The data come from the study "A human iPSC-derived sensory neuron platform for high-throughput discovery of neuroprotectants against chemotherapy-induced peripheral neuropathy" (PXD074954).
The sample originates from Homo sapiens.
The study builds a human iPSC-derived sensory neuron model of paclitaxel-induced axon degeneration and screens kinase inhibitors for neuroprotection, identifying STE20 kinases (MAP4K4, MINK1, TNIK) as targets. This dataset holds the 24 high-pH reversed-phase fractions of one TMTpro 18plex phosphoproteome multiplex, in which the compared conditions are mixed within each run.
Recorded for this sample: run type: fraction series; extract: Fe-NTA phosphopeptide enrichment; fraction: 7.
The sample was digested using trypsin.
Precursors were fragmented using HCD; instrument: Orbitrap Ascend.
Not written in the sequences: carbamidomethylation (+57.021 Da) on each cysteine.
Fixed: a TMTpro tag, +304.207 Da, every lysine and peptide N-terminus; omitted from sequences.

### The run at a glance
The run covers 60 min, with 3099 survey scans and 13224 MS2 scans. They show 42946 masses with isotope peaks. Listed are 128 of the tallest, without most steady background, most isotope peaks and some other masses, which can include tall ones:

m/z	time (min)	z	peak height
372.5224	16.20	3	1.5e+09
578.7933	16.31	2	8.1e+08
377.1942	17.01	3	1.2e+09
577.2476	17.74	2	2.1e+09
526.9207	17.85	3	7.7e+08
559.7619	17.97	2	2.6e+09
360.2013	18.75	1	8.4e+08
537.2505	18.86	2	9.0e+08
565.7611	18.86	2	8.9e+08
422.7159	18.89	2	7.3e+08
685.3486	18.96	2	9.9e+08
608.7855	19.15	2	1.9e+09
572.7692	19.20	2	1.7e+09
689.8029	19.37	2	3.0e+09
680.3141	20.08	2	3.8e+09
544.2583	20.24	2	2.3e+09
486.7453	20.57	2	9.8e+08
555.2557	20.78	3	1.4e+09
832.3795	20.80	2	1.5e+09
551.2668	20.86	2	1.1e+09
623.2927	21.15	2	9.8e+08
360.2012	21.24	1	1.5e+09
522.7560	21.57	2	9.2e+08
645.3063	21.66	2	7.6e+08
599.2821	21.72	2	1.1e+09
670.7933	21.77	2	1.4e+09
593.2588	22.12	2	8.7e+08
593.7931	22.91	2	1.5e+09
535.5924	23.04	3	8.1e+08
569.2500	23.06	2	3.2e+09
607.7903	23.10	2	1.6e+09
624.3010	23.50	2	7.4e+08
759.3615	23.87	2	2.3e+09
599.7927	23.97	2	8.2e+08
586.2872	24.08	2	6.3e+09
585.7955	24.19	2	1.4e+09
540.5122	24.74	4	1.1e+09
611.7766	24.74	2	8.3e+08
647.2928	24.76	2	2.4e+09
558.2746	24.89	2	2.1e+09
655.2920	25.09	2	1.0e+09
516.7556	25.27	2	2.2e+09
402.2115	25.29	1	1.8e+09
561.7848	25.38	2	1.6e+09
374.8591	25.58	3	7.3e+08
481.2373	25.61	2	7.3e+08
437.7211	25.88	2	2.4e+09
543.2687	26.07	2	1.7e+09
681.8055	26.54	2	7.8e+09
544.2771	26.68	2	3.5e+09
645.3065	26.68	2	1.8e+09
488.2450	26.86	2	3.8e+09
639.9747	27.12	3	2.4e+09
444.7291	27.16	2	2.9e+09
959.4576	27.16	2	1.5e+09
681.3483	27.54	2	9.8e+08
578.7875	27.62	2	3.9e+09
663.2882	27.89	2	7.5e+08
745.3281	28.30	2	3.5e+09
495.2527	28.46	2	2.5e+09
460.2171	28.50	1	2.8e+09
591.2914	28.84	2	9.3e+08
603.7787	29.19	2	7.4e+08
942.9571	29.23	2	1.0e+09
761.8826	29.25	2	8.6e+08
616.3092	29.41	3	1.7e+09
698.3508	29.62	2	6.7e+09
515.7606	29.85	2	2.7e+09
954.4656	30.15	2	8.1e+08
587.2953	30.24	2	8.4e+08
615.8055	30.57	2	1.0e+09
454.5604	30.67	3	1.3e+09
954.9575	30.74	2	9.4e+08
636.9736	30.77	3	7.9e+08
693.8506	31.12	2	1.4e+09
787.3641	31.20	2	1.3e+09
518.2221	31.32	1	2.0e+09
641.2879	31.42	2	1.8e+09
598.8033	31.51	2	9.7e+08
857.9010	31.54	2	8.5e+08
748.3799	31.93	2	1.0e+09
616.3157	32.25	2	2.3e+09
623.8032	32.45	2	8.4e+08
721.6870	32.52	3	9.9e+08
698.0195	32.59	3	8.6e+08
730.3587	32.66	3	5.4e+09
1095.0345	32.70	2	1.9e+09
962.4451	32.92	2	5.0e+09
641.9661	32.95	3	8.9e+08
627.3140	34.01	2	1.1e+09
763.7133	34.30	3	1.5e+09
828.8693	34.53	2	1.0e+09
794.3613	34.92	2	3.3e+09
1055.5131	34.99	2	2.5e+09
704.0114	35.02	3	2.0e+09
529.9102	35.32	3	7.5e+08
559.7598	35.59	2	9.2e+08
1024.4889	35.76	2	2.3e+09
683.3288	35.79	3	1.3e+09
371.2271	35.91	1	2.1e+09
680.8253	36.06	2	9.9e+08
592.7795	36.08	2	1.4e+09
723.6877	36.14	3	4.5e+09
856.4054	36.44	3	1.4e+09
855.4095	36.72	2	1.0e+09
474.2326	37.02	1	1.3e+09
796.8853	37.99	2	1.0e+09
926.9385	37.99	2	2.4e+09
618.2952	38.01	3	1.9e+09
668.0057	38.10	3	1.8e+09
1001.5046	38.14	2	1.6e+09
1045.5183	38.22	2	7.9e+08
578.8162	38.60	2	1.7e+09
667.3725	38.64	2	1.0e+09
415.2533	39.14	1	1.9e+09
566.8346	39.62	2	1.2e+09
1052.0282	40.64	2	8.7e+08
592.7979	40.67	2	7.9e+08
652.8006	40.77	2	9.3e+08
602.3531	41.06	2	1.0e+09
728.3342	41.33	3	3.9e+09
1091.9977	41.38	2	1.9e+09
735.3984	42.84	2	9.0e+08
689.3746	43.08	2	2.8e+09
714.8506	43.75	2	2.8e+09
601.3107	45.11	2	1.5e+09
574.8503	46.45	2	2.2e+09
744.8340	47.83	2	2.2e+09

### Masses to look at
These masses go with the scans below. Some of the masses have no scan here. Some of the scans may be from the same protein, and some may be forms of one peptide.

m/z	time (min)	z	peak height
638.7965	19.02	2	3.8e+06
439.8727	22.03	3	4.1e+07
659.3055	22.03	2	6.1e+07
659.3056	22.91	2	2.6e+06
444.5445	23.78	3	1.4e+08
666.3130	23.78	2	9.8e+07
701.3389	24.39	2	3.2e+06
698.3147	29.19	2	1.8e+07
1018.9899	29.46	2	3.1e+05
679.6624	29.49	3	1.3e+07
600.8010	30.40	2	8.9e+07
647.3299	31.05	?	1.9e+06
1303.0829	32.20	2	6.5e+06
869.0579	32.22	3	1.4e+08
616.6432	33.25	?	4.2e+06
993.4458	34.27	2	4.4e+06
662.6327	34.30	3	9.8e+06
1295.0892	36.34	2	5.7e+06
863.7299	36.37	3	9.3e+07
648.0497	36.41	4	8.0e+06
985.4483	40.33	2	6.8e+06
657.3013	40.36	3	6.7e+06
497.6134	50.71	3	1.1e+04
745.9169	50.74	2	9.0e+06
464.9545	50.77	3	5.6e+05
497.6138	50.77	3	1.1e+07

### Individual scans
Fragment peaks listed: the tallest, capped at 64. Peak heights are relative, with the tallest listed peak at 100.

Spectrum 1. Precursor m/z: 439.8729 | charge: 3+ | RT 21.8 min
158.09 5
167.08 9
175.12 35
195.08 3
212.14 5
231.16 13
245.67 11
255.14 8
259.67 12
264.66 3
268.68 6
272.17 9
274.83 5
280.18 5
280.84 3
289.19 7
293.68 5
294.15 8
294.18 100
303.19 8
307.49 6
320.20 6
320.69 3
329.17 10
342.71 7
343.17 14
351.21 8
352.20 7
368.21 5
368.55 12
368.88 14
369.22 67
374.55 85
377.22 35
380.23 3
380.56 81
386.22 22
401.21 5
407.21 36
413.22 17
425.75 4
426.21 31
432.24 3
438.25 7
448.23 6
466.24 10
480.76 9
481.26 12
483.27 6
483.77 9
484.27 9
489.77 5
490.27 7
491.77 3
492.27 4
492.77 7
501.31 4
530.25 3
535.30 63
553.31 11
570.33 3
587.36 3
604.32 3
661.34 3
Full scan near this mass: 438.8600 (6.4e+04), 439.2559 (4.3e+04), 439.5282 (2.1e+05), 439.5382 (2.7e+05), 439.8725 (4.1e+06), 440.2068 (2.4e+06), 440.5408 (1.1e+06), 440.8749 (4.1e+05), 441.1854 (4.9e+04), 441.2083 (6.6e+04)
Peak labels: 175.12 -> y1 +R | 272.17 -> y2 +P | 369.22 -> y3 +P | 231.16 -> b1(2+) +R | 259.67 -> b2(2+) +G | 343.17 -> b3(2+) +S[Phospho] | 158.09 -> y1-NH3 | 255.14 -> y2-NH3 | 351.21 -> y3-H2O | 352.20 -> y3-NH3 | 438.25 -> y4-H3PO4 | 535.30 -> y5-H3PO4 | 501.31 -> b2-NH3 | 587.36 -> b3-H3PO4 | 294.18 -> b3-H3PO4(2+) | 342.71 -> b4-H3PO4(2+) | 426.21 -> b5-H3PO4(2+) | 407.21 -> parent-H3PO4(3+)
Peptide: RGS[Phospho]PS[Phospho]PPR - 99%
Source protein: Zinc finger protein 318 (ZNF318, Q5VUA4)

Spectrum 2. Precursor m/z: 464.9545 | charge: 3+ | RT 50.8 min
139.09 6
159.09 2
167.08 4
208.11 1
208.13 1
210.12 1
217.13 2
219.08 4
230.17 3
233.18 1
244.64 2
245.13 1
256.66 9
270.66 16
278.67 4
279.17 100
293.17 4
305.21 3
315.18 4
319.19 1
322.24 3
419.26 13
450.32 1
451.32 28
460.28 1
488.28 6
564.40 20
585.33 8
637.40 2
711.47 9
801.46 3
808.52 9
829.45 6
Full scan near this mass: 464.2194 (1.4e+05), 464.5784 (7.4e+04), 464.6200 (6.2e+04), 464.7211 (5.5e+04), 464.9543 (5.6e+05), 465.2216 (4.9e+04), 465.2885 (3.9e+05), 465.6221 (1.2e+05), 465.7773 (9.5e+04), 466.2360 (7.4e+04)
Peak labels: 451.32 -> y1 +K | 564.40 -> y2 +L | 711.47 -> y3 +F | 808.52 -> y4 +P | 419.26 -> b1 +N | 488.28 -> b2 +S[Dehydrated] | 585.33 -> b3 +P | 829.45 -> b5 +PF | 460.28 -> a2 | 801.46 -> a5 | 305.21 -> cleaved tag
Peptide: NS[Dehydrated]PPFLK - 90%
Source protein: Zinc finger protein 318 (ZNF318, Q5VUA4)

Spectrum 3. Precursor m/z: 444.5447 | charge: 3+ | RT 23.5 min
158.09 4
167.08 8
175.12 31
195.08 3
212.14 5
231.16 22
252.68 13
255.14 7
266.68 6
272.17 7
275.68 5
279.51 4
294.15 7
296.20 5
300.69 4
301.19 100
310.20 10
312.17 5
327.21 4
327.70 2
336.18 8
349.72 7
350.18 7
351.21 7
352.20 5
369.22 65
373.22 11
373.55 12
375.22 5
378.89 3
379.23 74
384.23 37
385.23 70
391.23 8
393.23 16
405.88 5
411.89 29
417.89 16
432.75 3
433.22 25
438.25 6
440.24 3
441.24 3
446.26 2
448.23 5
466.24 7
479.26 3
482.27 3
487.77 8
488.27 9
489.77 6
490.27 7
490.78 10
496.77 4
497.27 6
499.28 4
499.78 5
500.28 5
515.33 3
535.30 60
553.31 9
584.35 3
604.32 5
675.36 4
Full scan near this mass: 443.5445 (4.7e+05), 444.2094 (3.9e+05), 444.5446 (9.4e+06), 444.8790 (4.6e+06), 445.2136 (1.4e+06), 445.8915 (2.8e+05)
Peak labels: 175.12 -> y1 +R | 272.17 -> y2 +P | 369.22 -> y3 +P | 231.16 -> b1(2+) +R | 266.68 -> b2(2+) +A | 350.18 -> b3(2+) +S[Phospho] | 158.09 -> y1-NH3 | 255.14 -> y2-NH3 | 351.21 -> y3-H2O | 352.20 -> y3-NH3 | 438.25 -> y4-H3PO4 | 535.30 -> y5-H3PO4 | 515.33 -> b2-NH3 | 301.19 -> b3-H3PO4(2+) | 349.72 -> b4-H3PO4(2+) | 433.22 -> b5-H3PO4(2+) | 411.89 -> parent-H3PO4(3+)
Peptide: RAS[Phospho]PS[Phospho]PPR - 99%
Source protein: Zinc finger protein 318 (ZNF318, Q5VUA4)

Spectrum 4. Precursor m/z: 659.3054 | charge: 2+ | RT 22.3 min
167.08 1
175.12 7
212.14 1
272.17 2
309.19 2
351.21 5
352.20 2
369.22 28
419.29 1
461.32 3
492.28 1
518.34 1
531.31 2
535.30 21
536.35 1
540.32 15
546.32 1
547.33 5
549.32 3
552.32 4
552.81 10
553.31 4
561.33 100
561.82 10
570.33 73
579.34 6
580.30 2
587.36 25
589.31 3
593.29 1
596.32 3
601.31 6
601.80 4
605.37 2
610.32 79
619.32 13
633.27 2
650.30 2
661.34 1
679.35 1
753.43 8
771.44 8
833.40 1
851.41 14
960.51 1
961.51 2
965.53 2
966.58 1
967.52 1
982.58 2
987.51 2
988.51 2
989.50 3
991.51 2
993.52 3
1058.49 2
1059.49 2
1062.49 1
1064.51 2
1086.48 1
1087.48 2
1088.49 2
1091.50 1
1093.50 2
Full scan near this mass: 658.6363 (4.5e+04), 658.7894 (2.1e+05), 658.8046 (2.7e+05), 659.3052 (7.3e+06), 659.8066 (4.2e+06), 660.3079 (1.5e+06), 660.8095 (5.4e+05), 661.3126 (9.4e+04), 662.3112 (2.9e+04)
Same neutral mass as scan 1, in a different charge state. The peaks in common include that scan's y1, y2 and y3.
Peak labels: 175.12 -> y1 +R | 272.17 -> y2 +P | 369.22 -> y3 +P | 633.27 -> y5 +PS[Phospho] | 461.32 -> b1 +R | 518.34 -> b2 +G | 351.21 -> y3-H2O | 352.20 -> y3-NH3 | 535.30 -> y5-H3PO4 | 587.36 -> b3-H3PO4 | 851.41 -> b5-H3PO4 | 610.32 -> parent-H3PO4(2+) | 650.30 -> parent-H2O(2+)
Peptide: RGS[Phospho]PS[Phospho]PPR - 99%
Source protein: Zinc finger protein 318 (ZNF318, Q5VUA4)

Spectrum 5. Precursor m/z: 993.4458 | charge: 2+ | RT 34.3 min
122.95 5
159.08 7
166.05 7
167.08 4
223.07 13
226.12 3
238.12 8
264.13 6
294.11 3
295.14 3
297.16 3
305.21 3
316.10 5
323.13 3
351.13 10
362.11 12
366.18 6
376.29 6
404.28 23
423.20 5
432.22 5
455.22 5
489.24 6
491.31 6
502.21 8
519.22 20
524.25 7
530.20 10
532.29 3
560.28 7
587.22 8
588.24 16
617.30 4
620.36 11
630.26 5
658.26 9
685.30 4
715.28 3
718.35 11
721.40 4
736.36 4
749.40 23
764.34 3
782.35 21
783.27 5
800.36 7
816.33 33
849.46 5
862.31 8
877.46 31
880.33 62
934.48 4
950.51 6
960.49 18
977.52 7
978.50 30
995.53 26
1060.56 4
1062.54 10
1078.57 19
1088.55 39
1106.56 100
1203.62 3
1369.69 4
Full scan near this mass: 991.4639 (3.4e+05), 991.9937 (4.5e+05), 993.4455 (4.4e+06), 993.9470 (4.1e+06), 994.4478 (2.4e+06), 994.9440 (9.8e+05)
Peak labels: 166.05 -> y1 +M[Oxidation] | 223.07 -> y2 +G | 294.11 -> y3 +A | 351.13 -> y4 +G | 519.22 -> y6 +PA | 783.27 -> y8 +PS[Phospho] | 880.33 -> y9 +P | 404.28 -> b1 +V | 491.31 -> b2 +S | 620.36 -> b3 +E | 749.40 -> b4 +E | 877.46 -> b5 +Q | 978.50 -> b6 +T | 1106.56 -> b7 +Q | 1203.62 -> b8 +P | 159.08 -> y2-CH4SO | 455.22 -> y6-CH4SO | 588.24 -> y7-H3PO4 | 685.30 -> y8-H3PO4 | 782.35 -> y9-H3PO4 | 816.33 -> y9-CH4SO | 862.31 -> y9-H2O | 960.49 -> b6-H2O | 1088.55 -> b7-H2O | 1369.69 -> b10-H3PO4 | 376.29 -> a1 | 721.40 -> a4 | 849.46 -> a5 | 950.51 -> a6 | 1078.57 -> a7 | 226.12 -> QP internal | 297.16 -> PAGA internal | 362.11 -> PPS[Phospho] internal | 530.20 -> PPS[Phospho]PA internal | 587.22 -> PPS[Phospho]PAG internal | 305.21 -> cleaved tag
Peptide: VSEEQTQPPS[Phospho]PAGAGM[Oxidation] - 99%
Source protein: Gamma-interferon-inducible protein 16 (IFI16, Q16666)

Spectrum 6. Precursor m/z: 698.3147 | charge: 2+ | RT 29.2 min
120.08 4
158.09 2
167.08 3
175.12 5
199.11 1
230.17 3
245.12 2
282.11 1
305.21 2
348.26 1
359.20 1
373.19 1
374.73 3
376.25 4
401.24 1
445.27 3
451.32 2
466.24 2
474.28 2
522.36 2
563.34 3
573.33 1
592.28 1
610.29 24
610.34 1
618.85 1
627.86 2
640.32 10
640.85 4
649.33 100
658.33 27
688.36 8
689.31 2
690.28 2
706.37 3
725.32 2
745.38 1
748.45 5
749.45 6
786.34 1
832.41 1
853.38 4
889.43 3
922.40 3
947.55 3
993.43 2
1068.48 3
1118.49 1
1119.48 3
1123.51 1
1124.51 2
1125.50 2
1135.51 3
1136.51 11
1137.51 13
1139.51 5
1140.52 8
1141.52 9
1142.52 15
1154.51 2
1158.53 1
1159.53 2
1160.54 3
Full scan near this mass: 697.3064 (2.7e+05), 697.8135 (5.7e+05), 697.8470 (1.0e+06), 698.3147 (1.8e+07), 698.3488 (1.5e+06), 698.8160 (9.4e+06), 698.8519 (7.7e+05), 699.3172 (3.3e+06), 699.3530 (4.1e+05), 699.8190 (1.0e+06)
Peak labels: 175.12 -> y1 +R | 466.24 -> y4 +GFS | 610.29 -> y6 +GS | 725.32 -> y7 +D | 853.38 -> y8 +Q | 376.25 -> b1 +A | 786.34 -> b4 +S[Phospho]QD | 158.09 -> y1-NH3 | 245.12 -> y2-NH3 | 592.28 -> y6-H2O | 922.40 -> y9-H3PO4 | 445.27 -> b2-H3PO4 | 573.33 -> b3-H3PO4 | 688.36 -> b4-H3PO4 | 745.38 -> b5-H3PO4 | 832.41 -> b6-H3PO4 | 889.43 -> b7-H3PO4 | 348.26 -> a1 | 649.33 -> parent-H3PO4(2+) | 689.31 -> parent-H2O(2+) | 120.08 -> imm. F | 305.21 -> cleaved tag
Peptide: AS[Phospho]QDGSGFSR - 99%
Source protein: Zinc finger protein 318 (ZNF318, Q5VUA4)

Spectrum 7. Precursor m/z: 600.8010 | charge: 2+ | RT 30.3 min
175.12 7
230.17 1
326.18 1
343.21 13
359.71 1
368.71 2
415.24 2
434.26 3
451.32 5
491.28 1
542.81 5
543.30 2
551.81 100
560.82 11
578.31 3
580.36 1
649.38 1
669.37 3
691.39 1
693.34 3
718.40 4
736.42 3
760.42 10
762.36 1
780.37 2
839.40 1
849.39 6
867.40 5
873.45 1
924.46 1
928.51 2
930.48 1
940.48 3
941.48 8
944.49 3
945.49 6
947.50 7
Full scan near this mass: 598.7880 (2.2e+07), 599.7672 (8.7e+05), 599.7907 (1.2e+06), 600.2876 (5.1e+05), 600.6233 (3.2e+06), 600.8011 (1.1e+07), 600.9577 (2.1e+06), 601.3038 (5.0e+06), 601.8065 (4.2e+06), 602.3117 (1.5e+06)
Peak labels: 175.12 -> y1 +R | 343.21 -> y3 +PA | 434.26 -> b1 +E | 491.28 -> b2 +G | 578.31 -> b3 +S | 691.39 -> b4 +L | 326.18 -> y3-NH3 | 669.37 -> y7-H3PO4 | 760.42 -> b5-H3PO4 | 928.51 -> b7-H3PO4 | 551.81 -> parent-H3PO4(2+)
Peptide: EGSLS[Phospho]PAR - 99%
Source protein: F-box only protein 42 (FBXO42, Q6P3S6)

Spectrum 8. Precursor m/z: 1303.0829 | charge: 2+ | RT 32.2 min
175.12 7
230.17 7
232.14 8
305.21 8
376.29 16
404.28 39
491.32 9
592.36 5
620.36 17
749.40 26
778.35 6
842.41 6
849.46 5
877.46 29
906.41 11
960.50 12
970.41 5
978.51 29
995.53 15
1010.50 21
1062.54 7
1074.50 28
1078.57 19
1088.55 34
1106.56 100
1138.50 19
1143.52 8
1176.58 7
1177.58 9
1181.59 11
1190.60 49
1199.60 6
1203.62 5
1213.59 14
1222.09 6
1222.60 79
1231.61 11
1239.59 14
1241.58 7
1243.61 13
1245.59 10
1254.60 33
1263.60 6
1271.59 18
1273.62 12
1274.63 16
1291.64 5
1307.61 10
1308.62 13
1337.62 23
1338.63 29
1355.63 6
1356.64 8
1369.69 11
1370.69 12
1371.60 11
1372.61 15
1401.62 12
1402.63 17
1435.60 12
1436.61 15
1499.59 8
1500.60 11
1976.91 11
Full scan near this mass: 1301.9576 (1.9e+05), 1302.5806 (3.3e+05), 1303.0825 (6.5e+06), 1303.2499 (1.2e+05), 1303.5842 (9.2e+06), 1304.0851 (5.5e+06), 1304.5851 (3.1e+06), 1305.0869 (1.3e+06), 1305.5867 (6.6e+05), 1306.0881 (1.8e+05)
Relative to scan 5, this peptide measures about 619.27 Da heavier. Shared peaks include that scan's b1, b2, b3, b4, b5, b6, b7 and b8. Moved by the same mass: that scan's y4 to 970.41 (y10 here), y6 to 1138.50 (y12 here), y9 to 1499.59 (y15 here).
Peak labels: 175.12 -> y1 +R | 232.14 -> y2 +G | 970.41 -> y10 | 1138.50 -> y12 +PA | 1499.59 -> y15 +PPS[Phospho] | 404.28 -> b1 +V | 491.32 -> b2 +S | 620.36 -> b3 +E | 749.40 -> b4 +E | 877.46 -> b5 +Q | 978.51 -> b6 +T | 1106.56 -> b7 +Q | 1203.62 -> b8 +P | 778.35 -> y8-CH4SO | 906.41 -> y10-CH4SO | 1074.50 -> y12-CH4SO | 1401.62 -> y15-H3PO4 | 1435.60 -> y15-CH4SO | 960.50 -> b6-H2O | 1088.55 -> b7-H2O | 1369.69 -> b10-H3PO4 | 376.29 -> a1 | 592.36 -> a3 | 849.46 -> a5 | 1078.57 -> a7 | 305.21 -> cleaved tag | 1370.69 -> b10-H3PO4 13C | 1402.63 -> y15-H3PO4 13C | 1436.61 -> y15-CH4SO 13C | 1500.60 -> y15 13C
Peptide: VSEEQTQPPS[Phospho]PAGAGM[Oxidation]STAM[Oxidation]GR - 99%
Source protein: Gamma-interferon-inducible protein 16 (IFI16, Q16666)

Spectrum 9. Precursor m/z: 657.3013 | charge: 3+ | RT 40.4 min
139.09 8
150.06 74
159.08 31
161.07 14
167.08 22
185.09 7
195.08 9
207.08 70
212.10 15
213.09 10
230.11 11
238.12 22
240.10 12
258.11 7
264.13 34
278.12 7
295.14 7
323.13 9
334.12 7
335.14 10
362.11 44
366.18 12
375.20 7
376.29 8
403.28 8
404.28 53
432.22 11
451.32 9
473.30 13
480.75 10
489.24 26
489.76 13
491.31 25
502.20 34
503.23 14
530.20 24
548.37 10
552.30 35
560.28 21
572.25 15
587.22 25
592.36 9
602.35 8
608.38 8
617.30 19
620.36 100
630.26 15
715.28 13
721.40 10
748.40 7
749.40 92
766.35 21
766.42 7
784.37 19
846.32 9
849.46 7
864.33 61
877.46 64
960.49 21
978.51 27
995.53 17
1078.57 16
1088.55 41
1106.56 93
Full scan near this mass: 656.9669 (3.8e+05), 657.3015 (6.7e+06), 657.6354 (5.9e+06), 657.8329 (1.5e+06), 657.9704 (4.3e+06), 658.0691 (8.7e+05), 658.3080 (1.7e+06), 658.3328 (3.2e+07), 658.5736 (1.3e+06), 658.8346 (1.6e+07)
Relative to scan 5, this peptide measures about 15.99 Da lighter. Shared peaks include that scan's b1, b2, b3, b4, b5, b6 and b7. Moved by the same mass: scan 5's y1 to 150.06, y2 to 207.08, y3 to 278.12, y4 to 335.14, y6 to 503.23.
Peak labels: 150.06 -> y1 +M | 207.08 -> y2 +G | 278.12 -> y3 +A | 335.14 -> y4 +G | 503.23 -> y6 +PA | 864.33 -> y9 +PPS[Phospho] | 404.28 -> b1 +V | 491.31 -> b2 +S | 620.36 -> b3 +E | 749.40 -> b4 +E | 877.46 -> b5 +Q | 978.51 -> b6 +T | 1106.56 -> b7 +Q | 572.25 -> y7-H3PO4 | 766.35 -> y9-H3PO4 | 846.32 -> y9-H2O | 473.30 -> b2-H2O | 602.35 -> b3-H2O | 960.49 -> b6-H2O | 1088.55 -> b7-H2O | 376.29 -> a1 | 592.36 -> a3 | 721.40 -> a4 | 849.46 -> a5 | 1078.57 -> a7 | 212.10 -> QT-H2O internal | 230.11 -> QT internal | 240.10 -> EQ-H2O internal | 258.11 -> EQ internal | 362.11 -> PPS[Phospho] internal | 530.20 -> PPS[Phospho]PA internal | 587.22 -> PPS[Phospho]PAG internal
Peptide: VSEEQTQPPS[Phospho]PAGAGM - 99%
Source protein: Gamma-interferon-inducible protein 16 (IFI16, Q16666)

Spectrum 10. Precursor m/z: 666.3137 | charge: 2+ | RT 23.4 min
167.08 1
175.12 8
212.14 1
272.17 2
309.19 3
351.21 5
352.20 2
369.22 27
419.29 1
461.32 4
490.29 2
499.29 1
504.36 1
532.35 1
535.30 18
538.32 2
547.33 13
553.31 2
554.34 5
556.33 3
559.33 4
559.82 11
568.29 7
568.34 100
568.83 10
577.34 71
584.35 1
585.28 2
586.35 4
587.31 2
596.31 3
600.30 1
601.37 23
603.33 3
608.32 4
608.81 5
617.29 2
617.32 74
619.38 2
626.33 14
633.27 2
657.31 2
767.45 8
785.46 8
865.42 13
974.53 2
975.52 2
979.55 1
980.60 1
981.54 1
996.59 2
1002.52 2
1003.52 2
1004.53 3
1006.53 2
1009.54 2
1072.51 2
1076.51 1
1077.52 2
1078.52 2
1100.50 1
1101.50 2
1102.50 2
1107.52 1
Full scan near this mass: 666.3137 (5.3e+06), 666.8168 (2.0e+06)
Same neutral mass as scan 3, at another charge and at about the same time. Recurring here: scan 3's y1, y2 and y3.
Peak labels: 175.12 -> y1 +R | 272.17 -> y2 +P | 369.22 -> y3 +P | 633.27 -> y5 +PS[Phospho] | 461.32 -> b1 +R | 532.35 -> b2 +A | 351.21 -> y3-H2O | 352.20 -> y3-NH3 | 535.30 -> y5-H3PO4 | 601.37 -> b3-H3PO4 | 865.42 -> b5-H3PO4 | 504.36 -> a2 | 617.32 -> parent-H3PO4(2+) | 657.31 -> parent-H2O(2+)
Peptide: RAS[Phospho]PS[Phospho]PPR - 99%
Source protein: Zinc finger protein 318 (ZNF318, Q5VUA4)

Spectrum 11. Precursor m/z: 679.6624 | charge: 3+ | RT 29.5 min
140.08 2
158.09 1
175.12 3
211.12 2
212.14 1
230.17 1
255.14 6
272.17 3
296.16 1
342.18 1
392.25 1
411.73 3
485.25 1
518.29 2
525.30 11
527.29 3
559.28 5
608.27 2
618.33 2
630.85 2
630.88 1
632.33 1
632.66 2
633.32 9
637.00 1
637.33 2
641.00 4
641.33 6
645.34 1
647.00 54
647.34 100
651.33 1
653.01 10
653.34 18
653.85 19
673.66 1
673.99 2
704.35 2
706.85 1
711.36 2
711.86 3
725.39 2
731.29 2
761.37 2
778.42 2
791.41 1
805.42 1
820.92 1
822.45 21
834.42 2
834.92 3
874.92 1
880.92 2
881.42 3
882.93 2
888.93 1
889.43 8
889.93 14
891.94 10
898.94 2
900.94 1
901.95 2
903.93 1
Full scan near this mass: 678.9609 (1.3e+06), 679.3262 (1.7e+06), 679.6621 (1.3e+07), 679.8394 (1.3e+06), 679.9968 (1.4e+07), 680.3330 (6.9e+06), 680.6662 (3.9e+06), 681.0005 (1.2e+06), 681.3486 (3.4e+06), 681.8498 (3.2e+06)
Peak labels: 175.12 -> y1 +R | 272.17 -> y2 +P | 527.29 -> y5 +PAS | 725.39 -> y7 +PT | 822.45 -> y8 +P | 411.73 -> y8(2+) | 525.30 -> y10(2+) +AR | 618.33 -> y12(2+) +GE | 653.85 -> y13(2+) +A | 711.36 -> y14(2+) +D | 392.25 -> b1 +S | 731.29 -> b4 +GS[Phospho]D | 608.27 -> b9(2+) | 158.09 -> y1-NH3 | 255.14 -> y2-NH3 | 342.18 -> y3-NH3 | 805.42 -> y8-NH3 | 518.29 -> b3-H3PO4 | 633.32 -> b4-H3PO4 | 704.35 -> b5-H3PO4 | 761.37 -> b6-H3PO4 | 559.28 -> b9-H3PO4(2+) | 706.85 -> b12-H3PO4(2+) | 834.42 -> b15-H3PO4(2+) | 647.00 -> parent-H3PO4(3+) | 673.66 -> parent-H2O(3+) | 296.16 -> PPT internal | 647.34 -> parent-H3PO4(3+) 13C | 673.99 -> parent-H2O(3+) 13C | 711.86 -> y14(2+) 13C | 834.92 -> b15-H3PO4(2+) 13C
Peptide: SGS[Phospho]DAGEARPPTPASPR - 95% / S[Phospho]GSDAGEARPPTPASPR - 5%
Source protein: Signal-induced proliferation-associated protein 1 (SIPA1, Q96FS4)

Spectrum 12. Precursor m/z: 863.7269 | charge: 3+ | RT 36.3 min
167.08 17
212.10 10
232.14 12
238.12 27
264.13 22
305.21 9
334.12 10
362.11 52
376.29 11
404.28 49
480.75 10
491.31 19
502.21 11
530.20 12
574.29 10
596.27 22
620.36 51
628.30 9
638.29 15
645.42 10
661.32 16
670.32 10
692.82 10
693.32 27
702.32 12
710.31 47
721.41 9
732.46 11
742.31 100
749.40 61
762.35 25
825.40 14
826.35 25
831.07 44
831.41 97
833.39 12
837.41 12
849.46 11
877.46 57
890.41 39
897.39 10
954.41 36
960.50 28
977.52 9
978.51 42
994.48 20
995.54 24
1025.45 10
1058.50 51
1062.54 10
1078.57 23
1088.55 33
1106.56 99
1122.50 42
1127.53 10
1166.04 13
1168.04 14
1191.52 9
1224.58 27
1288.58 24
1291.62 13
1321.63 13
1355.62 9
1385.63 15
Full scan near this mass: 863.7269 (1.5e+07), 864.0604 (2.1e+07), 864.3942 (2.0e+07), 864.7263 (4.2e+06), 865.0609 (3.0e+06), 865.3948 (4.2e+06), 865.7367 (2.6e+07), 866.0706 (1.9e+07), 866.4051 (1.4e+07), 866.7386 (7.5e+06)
Relative to scan 8, the neutral mass is about 15.99 Da lighter. Shared peaks include that scan's b1, b2, b3, b4, b5, b6, b7 and y2. Moved by the same mass: scan 8's y10 to 954.41, y12 to 1122.50.
Peak labels: 232.14 -> y2 +GR | 638.29 -> y6 | 826.35 -> y8 +GM | 897.39 -> y9 +A | 954.41 -> y10 +G | 1025.45 -> y11 +A | 1122.50 -> y12 +P | 742.31 -> y15(2+) +PPS[Phospho] | 404.28 -> b1 +V | 491.31 -> b2 +S | 620.36 -> b3 +E | 749.40 -> b4 +E | 877.46 -> b5 +Q | 978.51 -> b6 +T | 1106.56 -> b7 +Q | 574.29 -> y6-CH4SO | 762.35 -> y8-CH4SO | 833.39 -> y9-CH4SO | 890.41 -> y10-CH4SO | 1058.50 -> y12-CH4SO | 1191.52 -> y13-H3PO4 | 596.27 -> y13-H3PO4(2+) | 1288.58 -> y14-H3PO4 | 1385.63 -> y15-H3PO4 | 693.32 -> y15-H3PO4(2+) | 710.31 -> y15-CH4SO(2+) | 960.50 -> b6-H2O | 1088.55 -> b7-H2O | 376.29 -> a1 | 721.41 -> a4 | 849.46 -> a5 | 1078.57 -> a7 | 831.07 -> parent-H3PO4(3+) | 362.11 -> PPS[Phospho] internal | 530.20 -> PPS[Phospho]PA internal | 305.21 -> cleaved tag | 831.41 -> parent-H3PO4(3+) 13C
Peptide: VSEEQTQPPS[Phospho]PAGAGMSTAM[Oxidation]GR - 95%
Source protein: Gamma-interferon-inducible protein 16 (IFI16, Q16666)

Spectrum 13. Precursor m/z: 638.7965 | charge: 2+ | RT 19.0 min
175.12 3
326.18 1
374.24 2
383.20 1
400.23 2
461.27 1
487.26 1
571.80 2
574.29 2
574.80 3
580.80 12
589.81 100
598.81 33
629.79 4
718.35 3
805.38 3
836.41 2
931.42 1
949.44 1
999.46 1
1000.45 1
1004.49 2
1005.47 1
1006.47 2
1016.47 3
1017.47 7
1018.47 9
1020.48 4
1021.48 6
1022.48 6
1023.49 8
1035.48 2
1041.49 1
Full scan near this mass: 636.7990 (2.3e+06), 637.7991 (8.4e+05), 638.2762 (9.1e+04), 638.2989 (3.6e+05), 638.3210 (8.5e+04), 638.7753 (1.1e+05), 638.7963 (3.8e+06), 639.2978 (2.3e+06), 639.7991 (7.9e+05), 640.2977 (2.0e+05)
Peak labels: 175.12 -> y1 +R | 400.23 -> y4 +GPA | 487.26 -> y5 +S | 574.29 -> y6 +S | 718.35 -> y8 +GS | 805.38 -> y9 +S | 326.18 -> y3-NH3 | 383.20 -> y4-NH3 | 461.27 -> b2-H3PO4 | 836.41 -> b7-H3PO4 | 1004.49 -> b9-H3PO4 | 589.81 -> parent-H3PO4(2+) | 629.79 -> parent-H2O(2+)
Peptide: S[Phospho]SGSSSGPAR - 98%
Source protein: Zinc finger protein 318 (ZNF318, Q5VUA4)

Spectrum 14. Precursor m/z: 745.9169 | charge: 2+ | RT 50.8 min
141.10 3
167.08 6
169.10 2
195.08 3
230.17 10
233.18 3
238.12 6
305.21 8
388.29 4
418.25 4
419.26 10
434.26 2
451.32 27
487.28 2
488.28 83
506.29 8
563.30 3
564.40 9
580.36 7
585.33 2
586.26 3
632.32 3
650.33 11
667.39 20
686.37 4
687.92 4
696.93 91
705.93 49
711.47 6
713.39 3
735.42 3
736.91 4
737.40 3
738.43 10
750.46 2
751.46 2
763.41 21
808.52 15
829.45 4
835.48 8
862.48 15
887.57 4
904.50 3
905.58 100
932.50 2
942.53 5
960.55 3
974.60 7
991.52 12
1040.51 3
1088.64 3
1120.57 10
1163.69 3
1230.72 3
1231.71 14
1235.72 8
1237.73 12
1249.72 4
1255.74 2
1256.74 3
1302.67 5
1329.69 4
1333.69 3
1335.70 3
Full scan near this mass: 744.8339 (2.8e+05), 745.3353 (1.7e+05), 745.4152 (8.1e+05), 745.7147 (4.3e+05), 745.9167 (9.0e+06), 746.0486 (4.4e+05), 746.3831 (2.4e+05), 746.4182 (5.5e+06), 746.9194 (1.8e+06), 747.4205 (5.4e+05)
Compared with scan 2, the neutral mass is about 97.98 Da heavier. Recurring here: that scan's b1, y1, y2, y3 and y4. Shifted by that mass: scan 2's b2 to 586.26.
Peak labels: 451.32 -> y1 +K | 564.40 -> y2 +L | 711.47 -> y3 +F | 808.52 -> y4 +P | 905.58 -> y5 +P | 419.26 -> b1 +N | 586.26 -> b2 +S[Phospho] | 1040.51 -> b6 | 974.60 -> y6-H3PO4 | 488.28 -> b2-H3PO4 | 585.33 -> b3-H3PO4 | 829.45 -> b5-H3PO4 | 942.53 -> b6-H3PO4 | 696.93 -> parent-H3PO4(2+) | 736.91 -> parent-H2O(2+) | 737.40 -> parent-NH3(2+) | 305.21 -> cleaved tag
Peptide: NS[Phospho]PPFLK - 99%
Source protein: Zinc finger protein 318 (ZNF318, Q5VUA4)

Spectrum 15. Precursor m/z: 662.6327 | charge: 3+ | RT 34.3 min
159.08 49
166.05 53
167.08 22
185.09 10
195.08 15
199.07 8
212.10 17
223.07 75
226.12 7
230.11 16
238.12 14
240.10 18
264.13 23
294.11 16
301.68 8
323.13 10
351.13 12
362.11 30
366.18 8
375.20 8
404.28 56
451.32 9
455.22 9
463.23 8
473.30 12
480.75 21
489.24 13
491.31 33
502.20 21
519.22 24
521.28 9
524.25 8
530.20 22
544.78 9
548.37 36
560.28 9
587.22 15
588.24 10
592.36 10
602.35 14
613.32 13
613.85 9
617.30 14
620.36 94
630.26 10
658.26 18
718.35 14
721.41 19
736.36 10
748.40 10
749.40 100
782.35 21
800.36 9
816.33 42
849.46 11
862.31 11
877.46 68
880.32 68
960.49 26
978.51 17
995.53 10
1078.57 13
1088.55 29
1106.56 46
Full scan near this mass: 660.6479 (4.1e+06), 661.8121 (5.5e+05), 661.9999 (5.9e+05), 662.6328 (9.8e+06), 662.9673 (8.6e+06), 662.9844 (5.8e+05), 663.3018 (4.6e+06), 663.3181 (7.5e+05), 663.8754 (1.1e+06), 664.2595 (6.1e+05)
Same neutral mass as scan 5, in a different charge state and at about the same time. The peaks in common include scan 5's b6, b7, y1, y2, y3, y4, y6 and y9.
Peak labels: 166.05 -> y1 +M[Oxidation] | 223.07 -> y2 +G | 294.11 -> y3 +A | 351.13 -> y4 +G | 519.22 -> y6 +PA | 880.32 -> y9 +PPS[Phospho] | 404.28 -> b1 +V | 491.31 -> b2 +S | 620.36 -> b3 +E | 749.40 -> b4 +E | 877.46 -> b5 +Q | 978.51 -> b6 +T | 1106.56 -> b7 +Q | 159.08 -> y2-CH4SO | 230.11 -> y3-CH4SO | 455.22 -> y6-CH4SO | 588.24 -> y7-H3PO4 | 782.35 -> y9-H3PO4 | 816.33 -> y9-CH4SO | 862.31 -> y9-H2O | 473.30 -> b2-H2O | 602.35 -> b3-H2O | 960.49 -> b6-H2O | 1088.55 -> b7-H2O | 592.36 -> a3 | 721.41 -> a4 | 849.46 -> a5 | 1078.57 -> a7 | 226.12 -> QP internal | 362.11 -> PPS[Phospho] internal | 530.20 -> PPS[Phospho]PA internal | 587.22 -> PPS[Phospho]PAG internal
Peptide: VSEEQTQPPS[Phospho]PAGAGM[Oxidation] - 99%
Source protein: Gamma-interferon-inducible protein 16 (IFI16, Q16666)

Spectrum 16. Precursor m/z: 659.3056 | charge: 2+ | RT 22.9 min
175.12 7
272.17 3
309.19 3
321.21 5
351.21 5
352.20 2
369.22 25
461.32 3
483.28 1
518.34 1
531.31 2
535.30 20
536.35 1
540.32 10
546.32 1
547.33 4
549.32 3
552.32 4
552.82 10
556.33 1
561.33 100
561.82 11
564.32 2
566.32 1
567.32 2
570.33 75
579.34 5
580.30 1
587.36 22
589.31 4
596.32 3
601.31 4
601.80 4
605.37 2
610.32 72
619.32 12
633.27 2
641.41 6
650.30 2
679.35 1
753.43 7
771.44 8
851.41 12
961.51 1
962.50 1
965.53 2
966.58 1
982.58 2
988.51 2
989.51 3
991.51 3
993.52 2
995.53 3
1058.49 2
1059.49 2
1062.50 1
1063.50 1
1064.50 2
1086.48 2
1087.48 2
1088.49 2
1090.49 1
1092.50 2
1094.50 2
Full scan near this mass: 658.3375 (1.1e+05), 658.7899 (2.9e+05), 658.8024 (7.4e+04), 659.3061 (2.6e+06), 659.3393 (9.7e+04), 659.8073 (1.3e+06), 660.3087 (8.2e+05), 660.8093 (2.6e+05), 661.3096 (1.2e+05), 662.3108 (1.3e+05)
Same neutral mass as scan 1, at another charge. Shared peaks include that scan's y1, y2 and y3.
Peak labels: 175.12 -> y1 +R | 272.17 -> y2 +P | 369.22 -> y3 +P | 633.27 -> y5 +PS[Phospho] | 461.32 -> b1 +R | 518.34 -> b2 +G | 351.21 -> y3-H2O | 352.20 -> y3-NH3 | 535.30 -> y5-H3PO4 | 587.36 -> b3-H3PO4 | 851.41 -> b5-H3PO4 | 610.32 -> parent-H3PO4(2+) | 650.30 -> parent-H2O(2+)
Peptide: RGS[Phospho]PS[Phospho]PPR - 99%
Source protein: Zinc finger protein 318 (ZNF318, Q5VUA4)

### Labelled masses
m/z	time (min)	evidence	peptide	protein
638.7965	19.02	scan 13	S[Phospho]SGSSSGPAR	ZNF318
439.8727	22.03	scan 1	RGS[Phospho]PS[Phospho]PPR	ZNF318
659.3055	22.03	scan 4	RGS[Phospho]PS[Phospho]PPR	ZNF318
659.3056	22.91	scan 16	RGS[Phospho]PS[Phospho]PPR	ZNF318
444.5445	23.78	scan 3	RAS[Phospho]PS[Phospho]PPR	ZNF318
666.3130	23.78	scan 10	RAS[Phospho]PS[Phospho]PPR	ZNF318
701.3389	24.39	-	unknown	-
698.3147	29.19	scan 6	AS[Phospho]QDGSGFSR	ZNF318
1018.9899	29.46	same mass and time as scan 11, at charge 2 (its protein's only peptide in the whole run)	SGS[Phospho]DAGEARPPTPASPR (site uncertain)	SIPA1 (rests on one peptide)
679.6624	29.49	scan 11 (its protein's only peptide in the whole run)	SGS[Phospho]DAGEARPPTPASPR (site uncertain)	SIPA1 (rests on one peptide)
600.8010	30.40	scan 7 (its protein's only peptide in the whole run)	EGSLS[Phospho]PAR	FBXO42 (rests on one peptide)
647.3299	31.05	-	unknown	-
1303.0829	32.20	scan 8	VSEEQTQPPS[Phospho]PAGAGM[Oxidation]STAM[Oxidation]GR	IFI16
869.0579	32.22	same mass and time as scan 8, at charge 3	VSEEQTQPPS[Phospho]PAGAGM[Oxidation]STAM[Oxidation]GR	IFI16
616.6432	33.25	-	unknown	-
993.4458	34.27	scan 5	VSEEQTQPPS[Phospho]PAGAGM[Oxidation]	IFI16
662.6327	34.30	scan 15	VSEEQTQPPS[Phospho]PAGAGM[Oxidation]	IFI16
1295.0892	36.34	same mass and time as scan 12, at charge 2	VSEEQTQPPS[Phospho]PAGAGMSTAM[Oxidation]GR	IFI16
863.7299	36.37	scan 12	VSEEQTQPPS[Phospho]PAGAGMSTAM[Oxidation]GR	IFI16
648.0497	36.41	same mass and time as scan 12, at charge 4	VSEEQTQPPS[Phospho]PAGAGMSTAM[Oxidation]GR	IFI16
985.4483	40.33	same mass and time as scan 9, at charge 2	VSEEQTQPPS[Phospho]PAGAGM	IFI16
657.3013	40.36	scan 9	VSEEQTQPPS[Phospho]PAGAGM	IFI16
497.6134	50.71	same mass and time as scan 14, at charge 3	NS[Phospho]PPFLK	ZNF318
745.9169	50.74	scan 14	NS[Phospho]PPFLK	ZNF318
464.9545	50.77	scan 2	NS[Dehydrated]PPFLK	ZNF318
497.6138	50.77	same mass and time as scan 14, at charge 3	NS[Phospho]PPFLK	ZNF318

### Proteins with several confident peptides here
- Scans 1, 2, 3, 4, 6, 10, 13, 14 and 16: 5 peptides of Zinc finger protein 318 (ZNF318, Q5VUA4). These scans cover residues 28-37, 67-74, 87-94, 500-509 and 708-714 of its 2279 residues.
- Scans 5, 8, 9, 12 and 15: 2 peptides of Gamma-interferon-inducible protein 16 (IFI16, Q16666). These scans cover residues 144-165 of its 785 residues.